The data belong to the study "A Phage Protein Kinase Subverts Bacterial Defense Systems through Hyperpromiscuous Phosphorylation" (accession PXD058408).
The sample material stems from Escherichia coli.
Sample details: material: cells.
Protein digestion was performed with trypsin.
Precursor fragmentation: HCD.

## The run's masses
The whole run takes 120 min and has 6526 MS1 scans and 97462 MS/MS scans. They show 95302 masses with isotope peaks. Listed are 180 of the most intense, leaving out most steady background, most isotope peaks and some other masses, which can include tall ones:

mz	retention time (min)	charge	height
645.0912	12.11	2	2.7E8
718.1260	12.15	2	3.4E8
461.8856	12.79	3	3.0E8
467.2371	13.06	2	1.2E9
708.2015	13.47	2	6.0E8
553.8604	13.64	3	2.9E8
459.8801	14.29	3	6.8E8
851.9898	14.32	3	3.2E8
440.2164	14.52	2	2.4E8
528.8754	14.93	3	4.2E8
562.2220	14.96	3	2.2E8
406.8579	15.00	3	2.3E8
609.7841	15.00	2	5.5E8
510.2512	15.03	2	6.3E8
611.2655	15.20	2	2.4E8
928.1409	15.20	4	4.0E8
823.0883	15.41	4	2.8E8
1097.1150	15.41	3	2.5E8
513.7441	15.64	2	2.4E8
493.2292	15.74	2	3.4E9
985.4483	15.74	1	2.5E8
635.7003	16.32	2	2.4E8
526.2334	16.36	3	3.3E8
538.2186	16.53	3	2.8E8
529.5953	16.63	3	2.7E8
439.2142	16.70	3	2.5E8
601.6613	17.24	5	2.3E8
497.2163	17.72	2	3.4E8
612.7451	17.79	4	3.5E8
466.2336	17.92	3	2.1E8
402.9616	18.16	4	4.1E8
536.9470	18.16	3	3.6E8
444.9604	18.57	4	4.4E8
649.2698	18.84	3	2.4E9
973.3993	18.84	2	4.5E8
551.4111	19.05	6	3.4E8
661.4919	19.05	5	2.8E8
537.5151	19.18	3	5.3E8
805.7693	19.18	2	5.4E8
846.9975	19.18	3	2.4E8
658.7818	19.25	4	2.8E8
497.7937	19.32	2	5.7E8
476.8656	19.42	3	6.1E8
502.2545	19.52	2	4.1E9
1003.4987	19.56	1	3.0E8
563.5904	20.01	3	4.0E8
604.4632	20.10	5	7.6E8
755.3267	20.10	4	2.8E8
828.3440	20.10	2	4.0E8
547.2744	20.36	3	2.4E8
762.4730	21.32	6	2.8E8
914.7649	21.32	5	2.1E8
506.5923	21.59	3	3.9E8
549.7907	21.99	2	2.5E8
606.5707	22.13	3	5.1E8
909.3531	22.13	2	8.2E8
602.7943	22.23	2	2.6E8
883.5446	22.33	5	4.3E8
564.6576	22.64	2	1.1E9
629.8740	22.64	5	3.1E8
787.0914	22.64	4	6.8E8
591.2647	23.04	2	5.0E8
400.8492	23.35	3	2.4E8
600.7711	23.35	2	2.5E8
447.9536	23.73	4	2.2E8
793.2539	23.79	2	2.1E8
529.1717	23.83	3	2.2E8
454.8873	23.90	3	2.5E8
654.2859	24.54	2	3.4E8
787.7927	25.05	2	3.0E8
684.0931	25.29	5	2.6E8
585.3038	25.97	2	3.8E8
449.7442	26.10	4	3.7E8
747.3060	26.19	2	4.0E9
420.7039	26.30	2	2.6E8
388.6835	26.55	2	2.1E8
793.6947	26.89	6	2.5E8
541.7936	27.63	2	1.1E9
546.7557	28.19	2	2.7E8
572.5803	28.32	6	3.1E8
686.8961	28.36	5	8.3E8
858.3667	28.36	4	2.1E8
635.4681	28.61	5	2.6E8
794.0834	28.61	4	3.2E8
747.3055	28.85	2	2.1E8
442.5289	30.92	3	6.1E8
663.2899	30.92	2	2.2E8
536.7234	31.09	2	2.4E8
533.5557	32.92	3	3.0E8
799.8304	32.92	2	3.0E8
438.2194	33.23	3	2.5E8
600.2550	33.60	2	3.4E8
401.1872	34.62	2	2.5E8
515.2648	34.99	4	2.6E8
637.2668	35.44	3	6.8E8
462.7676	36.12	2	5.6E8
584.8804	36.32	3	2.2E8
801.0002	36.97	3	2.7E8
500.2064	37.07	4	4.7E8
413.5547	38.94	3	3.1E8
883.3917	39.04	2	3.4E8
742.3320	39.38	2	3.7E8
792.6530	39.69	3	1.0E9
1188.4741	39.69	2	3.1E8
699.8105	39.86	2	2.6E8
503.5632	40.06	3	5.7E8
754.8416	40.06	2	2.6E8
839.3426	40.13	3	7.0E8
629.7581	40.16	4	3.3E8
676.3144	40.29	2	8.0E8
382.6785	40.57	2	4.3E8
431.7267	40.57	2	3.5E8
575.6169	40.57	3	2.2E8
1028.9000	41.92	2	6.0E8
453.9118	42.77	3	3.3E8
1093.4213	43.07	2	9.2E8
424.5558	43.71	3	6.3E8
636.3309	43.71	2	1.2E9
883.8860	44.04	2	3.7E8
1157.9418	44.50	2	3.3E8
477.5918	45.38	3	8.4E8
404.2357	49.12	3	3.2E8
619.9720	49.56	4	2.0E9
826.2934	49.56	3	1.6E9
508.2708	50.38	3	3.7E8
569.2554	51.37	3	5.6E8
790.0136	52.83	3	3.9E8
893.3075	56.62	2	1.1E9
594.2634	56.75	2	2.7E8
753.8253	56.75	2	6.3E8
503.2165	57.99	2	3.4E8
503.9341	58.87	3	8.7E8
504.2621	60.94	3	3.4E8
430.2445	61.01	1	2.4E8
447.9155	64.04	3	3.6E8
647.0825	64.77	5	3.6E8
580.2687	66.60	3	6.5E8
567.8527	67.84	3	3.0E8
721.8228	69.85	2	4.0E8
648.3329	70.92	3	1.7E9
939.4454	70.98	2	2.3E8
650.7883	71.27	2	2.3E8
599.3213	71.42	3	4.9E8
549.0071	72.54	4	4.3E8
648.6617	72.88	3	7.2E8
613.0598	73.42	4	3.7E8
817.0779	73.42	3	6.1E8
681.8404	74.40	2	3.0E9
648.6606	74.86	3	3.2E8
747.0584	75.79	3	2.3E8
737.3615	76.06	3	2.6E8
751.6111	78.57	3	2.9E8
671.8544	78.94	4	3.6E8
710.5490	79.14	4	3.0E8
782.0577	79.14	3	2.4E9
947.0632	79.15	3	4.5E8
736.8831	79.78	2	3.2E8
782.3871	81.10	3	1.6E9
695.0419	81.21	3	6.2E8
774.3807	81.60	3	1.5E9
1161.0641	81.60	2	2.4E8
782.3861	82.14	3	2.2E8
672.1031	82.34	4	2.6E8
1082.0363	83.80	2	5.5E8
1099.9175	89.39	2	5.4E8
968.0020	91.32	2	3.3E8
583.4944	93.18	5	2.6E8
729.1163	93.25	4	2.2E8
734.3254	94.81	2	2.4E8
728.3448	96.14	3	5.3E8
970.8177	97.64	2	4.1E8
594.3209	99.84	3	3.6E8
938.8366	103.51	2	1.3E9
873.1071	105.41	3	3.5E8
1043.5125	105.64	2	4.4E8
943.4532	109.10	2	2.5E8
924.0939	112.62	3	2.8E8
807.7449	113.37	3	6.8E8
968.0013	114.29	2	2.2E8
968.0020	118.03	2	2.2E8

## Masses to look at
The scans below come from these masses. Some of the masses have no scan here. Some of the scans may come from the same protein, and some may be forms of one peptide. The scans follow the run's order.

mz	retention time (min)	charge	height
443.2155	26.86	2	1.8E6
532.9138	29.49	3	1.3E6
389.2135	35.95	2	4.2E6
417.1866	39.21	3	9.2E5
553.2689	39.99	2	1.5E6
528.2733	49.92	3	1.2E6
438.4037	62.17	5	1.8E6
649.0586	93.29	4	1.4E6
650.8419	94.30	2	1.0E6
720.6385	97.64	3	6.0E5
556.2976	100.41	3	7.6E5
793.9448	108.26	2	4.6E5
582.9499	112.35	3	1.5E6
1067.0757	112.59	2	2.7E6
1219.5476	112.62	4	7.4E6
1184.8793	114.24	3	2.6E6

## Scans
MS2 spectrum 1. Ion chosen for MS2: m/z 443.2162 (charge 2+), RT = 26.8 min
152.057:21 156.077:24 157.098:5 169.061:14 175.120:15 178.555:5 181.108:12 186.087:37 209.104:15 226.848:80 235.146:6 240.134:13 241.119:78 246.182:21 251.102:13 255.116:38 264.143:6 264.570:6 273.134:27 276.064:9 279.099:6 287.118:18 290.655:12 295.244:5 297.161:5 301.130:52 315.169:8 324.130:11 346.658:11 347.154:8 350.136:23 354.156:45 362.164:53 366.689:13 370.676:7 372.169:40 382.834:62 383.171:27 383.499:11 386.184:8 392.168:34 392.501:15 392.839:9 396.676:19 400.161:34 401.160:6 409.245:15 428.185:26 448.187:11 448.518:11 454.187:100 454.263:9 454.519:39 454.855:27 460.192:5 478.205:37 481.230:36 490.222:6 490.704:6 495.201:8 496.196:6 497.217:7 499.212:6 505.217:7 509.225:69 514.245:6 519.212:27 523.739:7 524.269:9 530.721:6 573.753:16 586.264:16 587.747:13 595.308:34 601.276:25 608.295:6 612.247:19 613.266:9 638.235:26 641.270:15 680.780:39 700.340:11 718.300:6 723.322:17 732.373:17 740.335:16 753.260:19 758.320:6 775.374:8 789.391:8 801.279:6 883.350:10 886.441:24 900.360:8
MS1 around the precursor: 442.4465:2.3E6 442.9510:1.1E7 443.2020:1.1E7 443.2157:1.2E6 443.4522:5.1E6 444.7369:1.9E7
Peak assignments:
156.077  y1 +H
287.118  y2 +M
386.184  y3 +V
514.245  y4 +Q
601.276  y5 +S
700.340  y6 +V
186.087  b2 +AN
497.217  y4-NH3
169.061  b2-NH3
Possible sequences:
  ANVSQVMH (90%)

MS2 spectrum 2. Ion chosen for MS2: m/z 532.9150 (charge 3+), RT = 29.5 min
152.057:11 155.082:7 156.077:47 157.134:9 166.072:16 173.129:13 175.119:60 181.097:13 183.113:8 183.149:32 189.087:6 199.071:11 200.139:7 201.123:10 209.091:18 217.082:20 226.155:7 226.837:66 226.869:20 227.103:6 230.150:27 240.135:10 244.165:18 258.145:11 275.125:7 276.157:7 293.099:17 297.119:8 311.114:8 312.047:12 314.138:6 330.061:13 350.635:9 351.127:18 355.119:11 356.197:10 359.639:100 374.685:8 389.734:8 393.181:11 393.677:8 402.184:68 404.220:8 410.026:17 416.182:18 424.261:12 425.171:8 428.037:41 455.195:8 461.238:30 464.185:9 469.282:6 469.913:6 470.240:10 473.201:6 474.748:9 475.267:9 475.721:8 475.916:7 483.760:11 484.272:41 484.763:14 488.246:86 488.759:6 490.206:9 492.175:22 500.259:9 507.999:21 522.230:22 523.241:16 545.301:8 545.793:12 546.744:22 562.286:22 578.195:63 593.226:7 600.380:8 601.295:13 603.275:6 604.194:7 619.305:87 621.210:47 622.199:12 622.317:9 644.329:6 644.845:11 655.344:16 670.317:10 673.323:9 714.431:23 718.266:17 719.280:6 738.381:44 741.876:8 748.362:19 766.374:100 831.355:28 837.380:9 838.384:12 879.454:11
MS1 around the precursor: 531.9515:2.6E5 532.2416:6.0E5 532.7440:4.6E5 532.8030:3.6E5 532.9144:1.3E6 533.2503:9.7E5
Peak assignments:
276.157  y2 +EK
404.220  y4 +GA
461.238  y5 +G
562.286  y6 +T
619.305  y7 +G
766.374  y8 +F
879.454  y9 +I
488.759  y10^2+ +P
355.119  b3 +C[Carbamidomethyl]GH
492.175  b4 +H
621.210  b5 +E
311.114  b5^2+
718.266  b6 +P
359.639  b6^2+
831.355  b7 +I
416.182  b7^2+
258.145  y2-H2O
601.295  y7-H2O
748.362  y8-H2O
374.685  y8-H2O^2+
350.635  b6-H2O^2+
464.185  a4
593.226  a5
Possible sequences:
  C[Carbamidomethyl]GHHEPIFGTGGAEK (99%)

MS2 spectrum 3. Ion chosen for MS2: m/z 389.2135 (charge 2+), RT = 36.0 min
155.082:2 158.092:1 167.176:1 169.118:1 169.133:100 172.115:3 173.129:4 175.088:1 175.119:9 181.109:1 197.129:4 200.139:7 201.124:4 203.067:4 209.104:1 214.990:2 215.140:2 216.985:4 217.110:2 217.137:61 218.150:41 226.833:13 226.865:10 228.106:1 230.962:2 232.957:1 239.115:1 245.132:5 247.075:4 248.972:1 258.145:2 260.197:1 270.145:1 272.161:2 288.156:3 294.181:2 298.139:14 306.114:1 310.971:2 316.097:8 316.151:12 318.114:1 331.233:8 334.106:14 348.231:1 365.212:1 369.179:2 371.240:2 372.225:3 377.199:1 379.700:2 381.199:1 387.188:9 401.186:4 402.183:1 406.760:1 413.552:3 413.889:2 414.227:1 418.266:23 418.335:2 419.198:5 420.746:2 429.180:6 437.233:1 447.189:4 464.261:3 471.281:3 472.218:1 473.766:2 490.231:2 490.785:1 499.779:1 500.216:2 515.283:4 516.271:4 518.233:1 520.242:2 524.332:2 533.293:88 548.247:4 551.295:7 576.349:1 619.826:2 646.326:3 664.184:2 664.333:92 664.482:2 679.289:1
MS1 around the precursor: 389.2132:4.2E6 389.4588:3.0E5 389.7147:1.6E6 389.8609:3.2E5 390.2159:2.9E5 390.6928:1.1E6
Peak assignments:
218.150  y2 +AK
331.233  y3 +I
418.266  y4 +S
533.293  y5 +D
664.333  y6 +M
245.132  b2 +LM
447.189  b4 +DS
200.139  y2-H2O
201.124  y2-NH3
515.283  y5-H2O
516.271  y5-NH3
258.145  y5-H2O^2+
646.326  y6-H2O
429.180  b4-H2O
217.137  a2
419.198  a4
203.067  internal-DS
247.075  internal-MD
272.161  internal-SIA
298.139  internal-DSI-H2O
316.097  internal-MDS-H2O
316.151  internal-DSI
334.106  internal-MDS
387.188  internal-DSIA
Possible sequences:
  LMDSIAK (99%)

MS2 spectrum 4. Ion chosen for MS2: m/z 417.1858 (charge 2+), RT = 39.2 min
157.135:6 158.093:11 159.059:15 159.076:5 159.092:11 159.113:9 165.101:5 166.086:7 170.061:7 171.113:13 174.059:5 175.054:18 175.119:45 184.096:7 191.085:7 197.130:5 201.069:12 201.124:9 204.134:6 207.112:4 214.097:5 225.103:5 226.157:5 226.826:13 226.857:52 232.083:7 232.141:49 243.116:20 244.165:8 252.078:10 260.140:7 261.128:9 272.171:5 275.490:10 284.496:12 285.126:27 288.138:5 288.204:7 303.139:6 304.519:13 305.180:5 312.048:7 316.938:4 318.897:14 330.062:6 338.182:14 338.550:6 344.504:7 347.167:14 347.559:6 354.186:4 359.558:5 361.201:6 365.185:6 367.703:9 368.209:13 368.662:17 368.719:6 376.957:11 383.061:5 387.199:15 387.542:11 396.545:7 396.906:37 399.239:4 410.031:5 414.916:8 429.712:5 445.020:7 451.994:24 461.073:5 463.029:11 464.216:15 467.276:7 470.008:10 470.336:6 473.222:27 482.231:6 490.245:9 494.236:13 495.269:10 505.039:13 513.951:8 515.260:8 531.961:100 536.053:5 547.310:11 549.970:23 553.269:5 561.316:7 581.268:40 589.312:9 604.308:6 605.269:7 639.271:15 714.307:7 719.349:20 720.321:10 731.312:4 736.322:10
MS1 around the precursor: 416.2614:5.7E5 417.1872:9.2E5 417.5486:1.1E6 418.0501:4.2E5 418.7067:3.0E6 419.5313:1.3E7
Peak assignments: nothing assigned
Possible sequences: no peptide assigned

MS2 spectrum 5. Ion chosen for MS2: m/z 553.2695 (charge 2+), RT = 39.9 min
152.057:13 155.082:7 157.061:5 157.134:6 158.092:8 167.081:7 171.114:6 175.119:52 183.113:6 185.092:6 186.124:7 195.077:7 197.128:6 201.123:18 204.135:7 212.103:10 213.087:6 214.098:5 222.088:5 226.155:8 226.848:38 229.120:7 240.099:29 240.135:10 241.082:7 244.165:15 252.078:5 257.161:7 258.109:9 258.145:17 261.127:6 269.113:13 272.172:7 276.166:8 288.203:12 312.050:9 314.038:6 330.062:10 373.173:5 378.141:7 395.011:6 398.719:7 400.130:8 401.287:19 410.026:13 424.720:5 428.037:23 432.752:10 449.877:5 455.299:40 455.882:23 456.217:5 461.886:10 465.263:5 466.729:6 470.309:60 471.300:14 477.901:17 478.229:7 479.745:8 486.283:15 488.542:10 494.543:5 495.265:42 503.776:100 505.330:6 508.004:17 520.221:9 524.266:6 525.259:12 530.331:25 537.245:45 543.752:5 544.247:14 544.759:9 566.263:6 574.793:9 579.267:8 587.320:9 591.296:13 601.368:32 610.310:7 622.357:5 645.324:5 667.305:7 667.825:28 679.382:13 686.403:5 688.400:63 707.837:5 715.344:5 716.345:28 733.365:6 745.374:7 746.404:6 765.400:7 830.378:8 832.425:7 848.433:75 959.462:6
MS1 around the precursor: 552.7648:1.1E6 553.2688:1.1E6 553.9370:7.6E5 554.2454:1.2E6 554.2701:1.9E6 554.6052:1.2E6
Peak assignments:
175.119  y1 +R
288.203  y2 +L
401.287  y3 +L
530.331  y4 +E
601.368  y5 +A
688.400  y6 +S
848.433  y7 +C[Carbamidomethyl]
424.720  y7^2+
258.109  b2 +EQ
158.092  y1-NH3
959.462  y8-NH3
479.745  y8-H2O^2+
240.099  b2-H2O
241.082  b2-NH3
400.130  b3-H2O
544.759  prec-NH3^2+
Possible sequences:
  EQC[Carbamidomethyl]SAELLR (99%)

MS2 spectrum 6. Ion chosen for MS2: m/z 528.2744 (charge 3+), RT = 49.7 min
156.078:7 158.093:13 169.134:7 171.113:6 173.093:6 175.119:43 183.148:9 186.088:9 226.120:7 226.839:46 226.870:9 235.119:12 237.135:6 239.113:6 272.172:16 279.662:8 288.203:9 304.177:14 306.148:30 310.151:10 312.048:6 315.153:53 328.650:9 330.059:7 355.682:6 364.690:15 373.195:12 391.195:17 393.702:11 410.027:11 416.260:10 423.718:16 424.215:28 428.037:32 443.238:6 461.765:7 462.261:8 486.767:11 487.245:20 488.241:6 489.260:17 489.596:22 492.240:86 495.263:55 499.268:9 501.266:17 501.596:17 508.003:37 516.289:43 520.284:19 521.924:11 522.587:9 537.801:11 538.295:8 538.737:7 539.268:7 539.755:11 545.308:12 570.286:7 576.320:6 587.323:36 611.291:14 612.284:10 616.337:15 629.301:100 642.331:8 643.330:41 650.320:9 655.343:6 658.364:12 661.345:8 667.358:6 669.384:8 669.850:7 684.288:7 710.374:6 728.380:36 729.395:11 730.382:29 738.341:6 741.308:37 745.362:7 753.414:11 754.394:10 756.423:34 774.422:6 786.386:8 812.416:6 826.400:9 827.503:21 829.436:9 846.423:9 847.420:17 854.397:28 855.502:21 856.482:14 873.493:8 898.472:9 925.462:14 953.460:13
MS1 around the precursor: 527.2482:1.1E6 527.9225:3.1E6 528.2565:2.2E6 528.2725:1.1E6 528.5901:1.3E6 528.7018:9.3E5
Peak assignments:
175.119  y1 +R
288.203  y2 +L
516.289  y4 +NN
587.323  y5 +A
658.364  y6 +A
829.436  y8 +GN
173.093  b2 +AT
310.151  b3 +H
520.284  b5 +PI
667.358  b6 +F
754.394  b7 +S
925.462  b9 +GN
158.093  y1-NH3
499.268  y4-NH3
812.416  y8-NH3
Possible sequences:
  ATHPIFSGNAANNLR (90%)

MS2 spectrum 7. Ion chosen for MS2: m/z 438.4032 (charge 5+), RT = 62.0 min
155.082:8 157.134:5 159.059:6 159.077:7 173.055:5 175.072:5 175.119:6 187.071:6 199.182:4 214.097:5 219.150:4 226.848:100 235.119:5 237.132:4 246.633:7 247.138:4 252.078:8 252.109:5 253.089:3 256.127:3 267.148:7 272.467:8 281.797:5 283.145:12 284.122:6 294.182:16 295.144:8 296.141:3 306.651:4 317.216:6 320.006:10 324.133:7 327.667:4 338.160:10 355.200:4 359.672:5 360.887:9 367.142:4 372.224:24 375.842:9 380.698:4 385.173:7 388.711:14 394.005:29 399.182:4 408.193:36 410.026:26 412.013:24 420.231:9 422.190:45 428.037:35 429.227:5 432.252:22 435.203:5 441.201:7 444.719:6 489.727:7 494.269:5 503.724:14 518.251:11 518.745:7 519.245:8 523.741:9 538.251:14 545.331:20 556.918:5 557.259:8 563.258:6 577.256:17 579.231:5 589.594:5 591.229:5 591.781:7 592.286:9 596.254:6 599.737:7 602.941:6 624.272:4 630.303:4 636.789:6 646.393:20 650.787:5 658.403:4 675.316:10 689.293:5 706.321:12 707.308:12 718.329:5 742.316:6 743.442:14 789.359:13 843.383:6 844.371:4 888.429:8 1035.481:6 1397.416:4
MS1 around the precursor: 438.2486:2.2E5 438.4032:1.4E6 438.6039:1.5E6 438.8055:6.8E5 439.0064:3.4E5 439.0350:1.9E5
Peak assignments:
294.182  y2 +FK
538.251  y4 +DE
675.316  y5 +H
338.160  y5^2+
789.359  y6 +N
888.429  y7 +V
444.719  y7^2+
1035.481  y8 +F
518.251  y8^2+
591.781  y9^2+ +F
556.918  y13^3+
155.082  b2 +PG
284.122  b3 +E
706.321  b7
843.383  b8 +H
422.190  b8^2+
281.797  b8^3+
503.724  b9^2+ +Y
577.256  b10^2+ +F
385.173  b10^3+
650.787  b11^2+ +F
256.127  a3
324.133  internal-HGE
592.286  y9^2+ M+1
Possible sequences:
  PGEVHGEHYFFVNHDEFK (99%)

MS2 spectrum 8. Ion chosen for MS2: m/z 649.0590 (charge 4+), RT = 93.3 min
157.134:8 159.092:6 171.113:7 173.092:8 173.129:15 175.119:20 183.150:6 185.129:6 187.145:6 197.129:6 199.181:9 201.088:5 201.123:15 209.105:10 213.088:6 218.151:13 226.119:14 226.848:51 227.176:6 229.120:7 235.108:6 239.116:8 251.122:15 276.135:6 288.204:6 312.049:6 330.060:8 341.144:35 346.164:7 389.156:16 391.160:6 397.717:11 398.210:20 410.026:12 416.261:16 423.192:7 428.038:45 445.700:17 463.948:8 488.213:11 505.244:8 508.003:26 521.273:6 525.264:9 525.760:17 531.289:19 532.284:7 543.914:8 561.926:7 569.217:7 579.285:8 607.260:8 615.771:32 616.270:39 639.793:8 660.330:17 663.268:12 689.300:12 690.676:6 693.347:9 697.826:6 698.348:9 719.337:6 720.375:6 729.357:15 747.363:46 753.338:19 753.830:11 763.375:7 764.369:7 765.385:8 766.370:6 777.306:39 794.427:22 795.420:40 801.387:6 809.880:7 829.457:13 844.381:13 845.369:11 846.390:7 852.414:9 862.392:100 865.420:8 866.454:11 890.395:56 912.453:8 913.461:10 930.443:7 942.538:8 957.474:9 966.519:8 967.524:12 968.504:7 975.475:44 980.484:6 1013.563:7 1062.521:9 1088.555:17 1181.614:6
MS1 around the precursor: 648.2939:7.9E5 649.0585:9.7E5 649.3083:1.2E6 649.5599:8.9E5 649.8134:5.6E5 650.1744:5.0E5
Peak assignments:
175.119  y1 +R
288.204  y2 +L
416.261  y3 +Q
531.289  y4 +D
660.330  y5 +E
747.363  y6 +S
862.392  y7 +D
975.475  y8 +L
1088.555  y9 +I
852.414  y14^2+
209.105  b2 +AH
346.164  b3 +H
663.268  b6 +MDA
777.306  b7 +N
389.156  b7^2+
890.395  b8 +L
445.700  b8^2+
615.771  b11^2+ +PQD
689.300  b12^2+ +F
753.338  b13^2+ +Q
809.880  b14^2+ +I
729.357  y6-H2O
844.381  y7-H2O
845.369  y7-NH3
423.192  y7-NH3^2+
957.474  y8-H2O
607.260  b11-NH3^2+
199.181  internal-IL-CO
201.123  internal-LD-CO
226.119  internal-PQ
227.176  internal-IL
229.120  internal-LD
276.135  internal-FQ
341.144  internal-PQD
391.160  internal-QDF
488.213  internal-PQDF
616.270  internal-PQDFQ
Possible sequences:
  AHHMDANLPQDFQILDSEDQLR (99%)

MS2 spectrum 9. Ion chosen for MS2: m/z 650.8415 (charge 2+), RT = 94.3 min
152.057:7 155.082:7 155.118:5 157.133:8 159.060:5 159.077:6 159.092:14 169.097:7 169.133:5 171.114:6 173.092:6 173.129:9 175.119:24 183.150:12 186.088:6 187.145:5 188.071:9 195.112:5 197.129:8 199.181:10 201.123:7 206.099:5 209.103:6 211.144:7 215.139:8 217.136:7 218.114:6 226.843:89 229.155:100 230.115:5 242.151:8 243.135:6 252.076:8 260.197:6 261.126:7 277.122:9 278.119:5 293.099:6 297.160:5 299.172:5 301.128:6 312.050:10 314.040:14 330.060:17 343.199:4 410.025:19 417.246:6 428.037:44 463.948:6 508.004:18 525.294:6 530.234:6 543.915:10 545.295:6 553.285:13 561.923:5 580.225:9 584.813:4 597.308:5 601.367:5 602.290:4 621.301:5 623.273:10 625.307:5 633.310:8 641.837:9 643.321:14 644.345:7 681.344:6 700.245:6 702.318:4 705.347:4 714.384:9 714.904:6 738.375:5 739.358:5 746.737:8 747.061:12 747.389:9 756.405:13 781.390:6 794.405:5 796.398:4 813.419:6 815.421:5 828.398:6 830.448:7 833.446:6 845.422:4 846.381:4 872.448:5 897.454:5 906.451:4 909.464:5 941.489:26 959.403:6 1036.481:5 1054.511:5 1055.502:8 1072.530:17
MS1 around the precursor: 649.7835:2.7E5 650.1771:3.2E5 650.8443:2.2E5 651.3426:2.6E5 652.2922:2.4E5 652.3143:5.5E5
Peak assignments:
229.155  y2 +PL
301.128  b2 +YH
530.234  b4 +TQ
643.321  b5 +L
756.405  b6 +L
813.419  b7 +G
941.489  b8 +Q
1072.530  b9 +M
211.144  y2-H2O
625.307  b5-H2O
796.398  b7-NH3
1054.511  b9-H2O
1055.502  b9-NH3
641.837  prec-H2O^2+
299.172  internal-LGQ
343.199  internal-TQL
Possible sequences:
  YHTQLLGQMPL (99%)

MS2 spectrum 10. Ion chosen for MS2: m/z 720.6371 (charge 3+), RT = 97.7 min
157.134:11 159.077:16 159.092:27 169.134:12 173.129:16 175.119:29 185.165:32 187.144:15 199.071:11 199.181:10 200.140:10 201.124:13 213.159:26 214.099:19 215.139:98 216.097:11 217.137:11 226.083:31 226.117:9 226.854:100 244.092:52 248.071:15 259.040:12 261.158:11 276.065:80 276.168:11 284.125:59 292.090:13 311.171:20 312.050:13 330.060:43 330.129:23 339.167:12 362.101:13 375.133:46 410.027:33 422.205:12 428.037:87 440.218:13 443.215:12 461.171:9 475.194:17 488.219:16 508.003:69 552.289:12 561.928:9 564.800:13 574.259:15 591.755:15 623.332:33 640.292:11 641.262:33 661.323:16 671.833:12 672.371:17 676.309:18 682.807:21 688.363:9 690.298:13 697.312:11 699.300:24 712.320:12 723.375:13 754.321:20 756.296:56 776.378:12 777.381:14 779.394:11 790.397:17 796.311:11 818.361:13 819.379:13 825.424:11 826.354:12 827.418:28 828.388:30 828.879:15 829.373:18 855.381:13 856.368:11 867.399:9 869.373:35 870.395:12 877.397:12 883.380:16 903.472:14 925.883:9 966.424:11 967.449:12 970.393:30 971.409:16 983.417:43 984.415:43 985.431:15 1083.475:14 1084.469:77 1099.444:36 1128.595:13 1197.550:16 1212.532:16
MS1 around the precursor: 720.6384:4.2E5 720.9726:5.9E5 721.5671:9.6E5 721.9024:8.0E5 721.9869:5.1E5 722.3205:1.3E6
Peak assignments:
826.354  y5
883.380  y6 +G
984.415  y7 +T
1099.444  y8 +D
1212.532  y9 +I
276.065  b2 +DC[Carbamidomethyl]
375.133  b3 +V
488.219  b4 +L
248.071  a2
Possible sequences:
  DC[Carbamidomethyl]VLVDDMIDTGGTLC[Glutathione]K (40%)
  other (60%)

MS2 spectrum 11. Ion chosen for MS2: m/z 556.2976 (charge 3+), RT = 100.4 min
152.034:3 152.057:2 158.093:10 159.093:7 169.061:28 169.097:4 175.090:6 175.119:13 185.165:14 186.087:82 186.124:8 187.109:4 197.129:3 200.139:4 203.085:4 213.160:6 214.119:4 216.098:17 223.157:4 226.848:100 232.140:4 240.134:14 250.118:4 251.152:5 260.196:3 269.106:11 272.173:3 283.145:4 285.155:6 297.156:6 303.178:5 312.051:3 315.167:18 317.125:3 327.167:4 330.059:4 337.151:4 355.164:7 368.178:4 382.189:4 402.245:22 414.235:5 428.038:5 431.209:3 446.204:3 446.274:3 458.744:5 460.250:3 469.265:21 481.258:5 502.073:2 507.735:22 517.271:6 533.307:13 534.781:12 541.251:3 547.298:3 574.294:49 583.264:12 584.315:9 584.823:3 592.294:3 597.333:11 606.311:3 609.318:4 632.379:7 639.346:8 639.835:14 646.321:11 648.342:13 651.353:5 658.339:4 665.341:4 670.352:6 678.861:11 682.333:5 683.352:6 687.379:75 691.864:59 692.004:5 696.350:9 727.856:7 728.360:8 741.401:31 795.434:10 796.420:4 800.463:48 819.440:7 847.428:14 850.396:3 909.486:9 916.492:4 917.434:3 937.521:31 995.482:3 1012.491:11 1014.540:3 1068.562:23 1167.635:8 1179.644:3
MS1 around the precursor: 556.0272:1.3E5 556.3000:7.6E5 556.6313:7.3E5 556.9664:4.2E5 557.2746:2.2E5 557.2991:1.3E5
Against scan 1, the neutral mass is about 781.45 Da heavier. Shared peaks include scan 1's b2. Shifted by that mass: that scan's y1 to 937.521 (y9 here), y2 to 1068.562 (y10 here), y3 to 1167.635 (y11 here).
Peak assignments:
175.119  y1 +R
232.140  y2 +G
303.178  y3 +A
402.245  y4 +V
517.271  y5 +D
574.294  y6 +G
687.379  y7 +I
800.463  y8 +I
937.521  y9 +H
469.265  y9^2+
1068.562  y10 +M
534.781  y10^2+
1167.635  y11 +V
584.315  y11^2+
648.342  y12^2+ +Q
691.864  y13^2+ +S
741.401  y14^2+ +V
186.087  b2 +AN
285.155  b3 +V
547.298  b10^2+
670.352  y7-NH3
639.346  y12-H2O^2+
639.835  y12-NH3^2+
683.352  y13-NH3^2+
169.061  b2-NH3
355.164  b4-NH3
850.396  b8-NH3
158.093  a2
169.097  internal-VS-H2O
186.124  internal-NV-CO
187.109  internal-VS
214.119  internal-NV
216.098  internal-SQ
223.157  internal-HI-CO
251.152  internal-HI
269.106  internal-MH
297.156  internal-VSQ-H2O
315.167  internal-VSQ
368.178  internal-VMH
382.189  internal-MHI
414.235  internal-VSQV
446.204  internal-SQVM
481.258  internal-VMHI
Possible sequences:
  ANVSQVMHIIGDVAGR (99%)

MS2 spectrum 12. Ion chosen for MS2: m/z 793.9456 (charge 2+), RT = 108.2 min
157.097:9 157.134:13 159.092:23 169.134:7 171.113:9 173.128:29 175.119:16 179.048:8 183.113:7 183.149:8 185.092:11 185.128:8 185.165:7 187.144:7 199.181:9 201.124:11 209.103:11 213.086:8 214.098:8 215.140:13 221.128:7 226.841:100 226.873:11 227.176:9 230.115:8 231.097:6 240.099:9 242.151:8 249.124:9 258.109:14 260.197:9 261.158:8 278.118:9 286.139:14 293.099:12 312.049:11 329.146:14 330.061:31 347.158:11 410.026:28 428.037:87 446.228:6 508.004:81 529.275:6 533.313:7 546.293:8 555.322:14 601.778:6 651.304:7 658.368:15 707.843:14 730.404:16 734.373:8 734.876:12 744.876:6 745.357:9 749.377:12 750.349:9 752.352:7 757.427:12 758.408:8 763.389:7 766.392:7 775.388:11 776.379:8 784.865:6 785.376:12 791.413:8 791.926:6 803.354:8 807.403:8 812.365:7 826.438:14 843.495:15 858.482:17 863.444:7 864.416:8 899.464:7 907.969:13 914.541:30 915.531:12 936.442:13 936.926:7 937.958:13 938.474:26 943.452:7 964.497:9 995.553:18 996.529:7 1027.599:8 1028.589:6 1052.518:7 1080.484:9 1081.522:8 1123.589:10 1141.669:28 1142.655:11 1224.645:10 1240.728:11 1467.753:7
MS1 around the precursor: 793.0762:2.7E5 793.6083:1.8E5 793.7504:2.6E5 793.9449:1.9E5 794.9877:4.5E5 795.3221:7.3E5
Peak assignments:
546.293  y6
730.404  y8 +AL
843.495  y9 +L
914.541  y10 +A
1027.599  y11 +L
1141.669  y12 +N
1240.728  y13 +V
347.158  b4
446.228  b5 +V
201.124  y2-NH3
529.275  y6-NH3
258.109  b3-H2O
329.146  b4-H2O
Possible sequences:
  SSTAVNLALALAAEGAK (90%)

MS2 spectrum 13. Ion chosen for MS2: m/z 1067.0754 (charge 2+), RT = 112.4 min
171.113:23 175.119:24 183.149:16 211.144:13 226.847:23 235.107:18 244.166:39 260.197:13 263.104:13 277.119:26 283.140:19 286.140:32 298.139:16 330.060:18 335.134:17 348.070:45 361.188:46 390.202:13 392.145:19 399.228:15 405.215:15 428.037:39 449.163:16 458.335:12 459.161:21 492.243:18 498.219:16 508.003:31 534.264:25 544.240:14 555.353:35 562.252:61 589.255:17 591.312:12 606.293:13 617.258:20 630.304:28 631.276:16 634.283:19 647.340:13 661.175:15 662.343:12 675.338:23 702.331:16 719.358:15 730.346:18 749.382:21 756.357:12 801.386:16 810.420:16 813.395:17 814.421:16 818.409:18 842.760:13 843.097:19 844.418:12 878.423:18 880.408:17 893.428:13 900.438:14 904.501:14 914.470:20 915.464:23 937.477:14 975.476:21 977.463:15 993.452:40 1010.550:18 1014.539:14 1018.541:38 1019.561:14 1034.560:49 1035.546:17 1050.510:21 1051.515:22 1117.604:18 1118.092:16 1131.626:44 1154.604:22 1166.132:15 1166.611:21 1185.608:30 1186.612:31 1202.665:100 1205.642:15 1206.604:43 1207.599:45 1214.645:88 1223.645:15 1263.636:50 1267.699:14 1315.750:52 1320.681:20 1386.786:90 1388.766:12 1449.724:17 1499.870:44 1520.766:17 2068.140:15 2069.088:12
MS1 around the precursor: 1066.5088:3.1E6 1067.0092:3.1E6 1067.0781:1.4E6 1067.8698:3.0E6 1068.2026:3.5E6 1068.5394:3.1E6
Peak assignments:
260.197  y2 +IK
458.335  y4 +VV
904.501  y8
1018.541  y9 +N
1131.626  y10 +L
1202.665  y11 +A
1315.750  y12 +I
1386.786  y13 +A
1499.870  y14 +I
171.113  b2 +VA
634.283  b6
818.409  b8 +IA
617.258  b6-NH3
730.346  b7-NH3
801.386  b8-NH3
914.470  b9-NH3
606.293  a6
335.134  internal-NGY
405.215  internal-GYIA
Possible sequences:
  VAENGYIAIALNDTTEVVIK (99%)

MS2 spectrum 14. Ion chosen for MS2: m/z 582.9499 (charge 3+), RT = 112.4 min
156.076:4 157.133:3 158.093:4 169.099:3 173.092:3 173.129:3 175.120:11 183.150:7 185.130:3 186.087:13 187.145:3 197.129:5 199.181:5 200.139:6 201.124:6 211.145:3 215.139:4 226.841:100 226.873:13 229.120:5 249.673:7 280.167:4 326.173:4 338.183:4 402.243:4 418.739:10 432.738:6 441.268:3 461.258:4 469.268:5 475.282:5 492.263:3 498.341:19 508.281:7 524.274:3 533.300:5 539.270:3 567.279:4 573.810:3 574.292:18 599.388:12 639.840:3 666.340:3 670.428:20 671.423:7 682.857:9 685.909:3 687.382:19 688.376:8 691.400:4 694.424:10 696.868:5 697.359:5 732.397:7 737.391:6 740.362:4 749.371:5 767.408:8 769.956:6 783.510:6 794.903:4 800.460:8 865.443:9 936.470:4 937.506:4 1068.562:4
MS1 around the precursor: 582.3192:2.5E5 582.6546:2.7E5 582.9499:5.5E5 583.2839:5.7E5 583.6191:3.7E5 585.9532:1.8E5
Compared with scan 11, the neutral mass is about 79.96 Da heavier. Shared peaks include that scan's y1, y4, y6, y7, y8, y9, y9^2+ and y10.
Peak assignments:
175.120  y1 +R
402.243  y4 +VAG
574.292  y6 +GD
687.382  y7 +I
800.460  y8 +I
937.506  y9 +H
469.268  y9^2+
1068.562  y10 +M
186.087  b2 +AN
639.840  y12-NH3^2+
682.857  y13-H3PO4^2+
732.397  y14-H3PO4^2+
158.093  a2
Possible sequences:
  ANVS[Phospho]QVMHIIGDVAGR (99%)

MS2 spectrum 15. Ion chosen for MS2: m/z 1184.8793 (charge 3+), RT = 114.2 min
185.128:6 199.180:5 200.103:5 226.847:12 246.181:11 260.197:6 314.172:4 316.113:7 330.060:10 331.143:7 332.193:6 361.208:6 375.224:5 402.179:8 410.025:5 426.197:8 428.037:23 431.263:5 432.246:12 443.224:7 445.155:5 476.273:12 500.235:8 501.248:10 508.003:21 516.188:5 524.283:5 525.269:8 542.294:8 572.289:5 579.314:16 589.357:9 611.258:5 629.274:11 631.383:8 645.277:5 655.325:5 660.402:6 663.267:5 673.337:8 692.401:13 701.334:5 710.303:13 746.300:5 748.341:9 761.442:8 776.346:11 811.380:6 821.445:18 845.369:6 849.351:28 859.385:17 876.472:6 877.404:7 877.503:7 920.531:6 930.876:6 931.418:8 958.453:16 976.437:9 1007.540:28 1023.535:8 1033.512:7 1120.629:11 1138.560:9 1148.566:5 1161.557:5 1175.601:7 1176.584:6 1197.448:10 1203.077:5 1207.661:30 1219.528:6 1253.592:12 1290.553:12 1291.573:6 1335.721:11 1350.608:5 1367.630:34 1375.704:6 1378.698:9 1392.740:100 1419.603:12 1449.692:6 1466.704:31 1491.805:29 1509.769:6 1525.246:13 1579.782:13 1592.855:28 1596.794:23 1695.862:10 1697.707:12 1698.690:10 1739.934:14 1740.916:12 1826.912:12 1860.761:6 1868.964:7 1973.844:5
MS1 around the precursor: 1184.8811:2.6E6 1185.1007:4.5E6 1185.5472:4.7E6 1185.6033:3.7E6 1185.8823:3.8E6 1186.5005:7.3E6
Peak assignments:
260.197  y2 +LK
375.224  y3 +D
476.273  y4 +T
589.357  y5 +L
660.402  y6 +A
761.442  y7 +T
876.472  y8 +D
1023.535  y9 +F
1138.560  y10 +D
1253.592  y11 +D
1367.630  y12 +N
1466.704  y13 +V
1579.782  y14 +I
331.143  b3 +MAQ
402.179  b4 +A
501.248  b5 +V
572.289  b6 +A
701.334  b7 +E
1219.528  b11
1290.553  b12 +A
1419.603  b13 +E
710.303  b13^2+
1697.707  b15 +YD
849.351  b15^2+
1860.761  b16 +Y
930.876  b16^2+
1973.844  b17 +L
1350.608  y12-NH3
1449.692  y13-NH3
673.337  a7
Possible sequences:
  MAQAVAEMSHYAEYDYLIVNDDFDTALTDLK (99%)
Likely also present: LAEGEEFTVGQSISVELFADVK (2+, m/z 1184.60): b2 185.128, y2 246.181, b3 314.172, y3 361.208, y4 432.246, b5 500.235, y5 579.314, b6 629.274, y6 692.401, b7 776.346, y7 821.445, y9 1007.540, y10 1120.629, y11 1207.661, y12 1335.721, y13 1392.740, y14 1491.805, y15 1592.855, y16 1739.934, y17 1868.964

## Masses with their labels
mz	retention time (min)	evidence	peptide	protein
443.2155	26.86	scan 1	ANVSQVMH	prs
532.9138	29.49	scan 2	C[Carbamidomethyl]GHHEPIFGTGGAEK	mrp
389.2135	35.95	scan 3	LMDSIAK	yajC
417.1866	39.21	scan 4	unassigned	-
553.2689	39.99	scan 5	EQC[Carbamidomethyl]SAELLR	mrp
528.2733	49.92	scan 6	ATHPIFSGNAANNLR	prs
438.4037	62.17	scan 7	PGEVHGEHYFFVNHDEFK	gmk
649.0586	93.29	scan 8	AHHMDANLPQDFQILDSEDQLR	uvrD
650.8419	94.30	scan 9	YHTQLLGQMPL	mrp
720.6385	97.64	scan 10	DC[Carbamidomethyl]VLVDDMIDTGGTLC[Glutathione]K (only a guess)	prs, if the peptide is right
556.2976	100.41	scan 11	ANVSQVMHIIGDVAGR	prs
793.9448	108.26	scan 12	SSTAVNLALALAAEGAK	mrp
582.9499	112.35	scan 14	ANVS[Phospho]QVMHIIGDVAGR	prs
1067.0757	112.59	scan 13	VAENGYIAIALNDTTEVVIK	yajC
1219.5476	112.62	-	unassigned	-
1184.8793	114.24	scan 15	MAQAVAEMSHYAEYDYLIVNDDFDTALTDLK	gmk

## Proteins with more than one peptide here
- Scans 1, 6, 11 and 14: 3 peptides of Ribose-phosphate pyrophosphokinase (prs, P0A719). These scans cover residues 199-214 and 248-262 of its 315 residues. Scan 10 may belong here too.
- Scans 2, 5, 9 and 12: 4 peptides of Iron-sulfur cluster carrier protein (mrp, P0AF08). These scans cover residues 68-76, 122-138, 286-300 and 305-315 of its 369 residues.
- Scans 3 and 13: 2 peptides of Sec translocon accessory complex subunit YajC (yajC, P0ADZ9). These scans cover residues 52-58 and 75-94 of its 110 residues.
- Scans 7 and 15: 2 peptides of Guanylate kinase (gmk, P60546). These scans cover residues 46-63 and 150-180 of its 207 residues.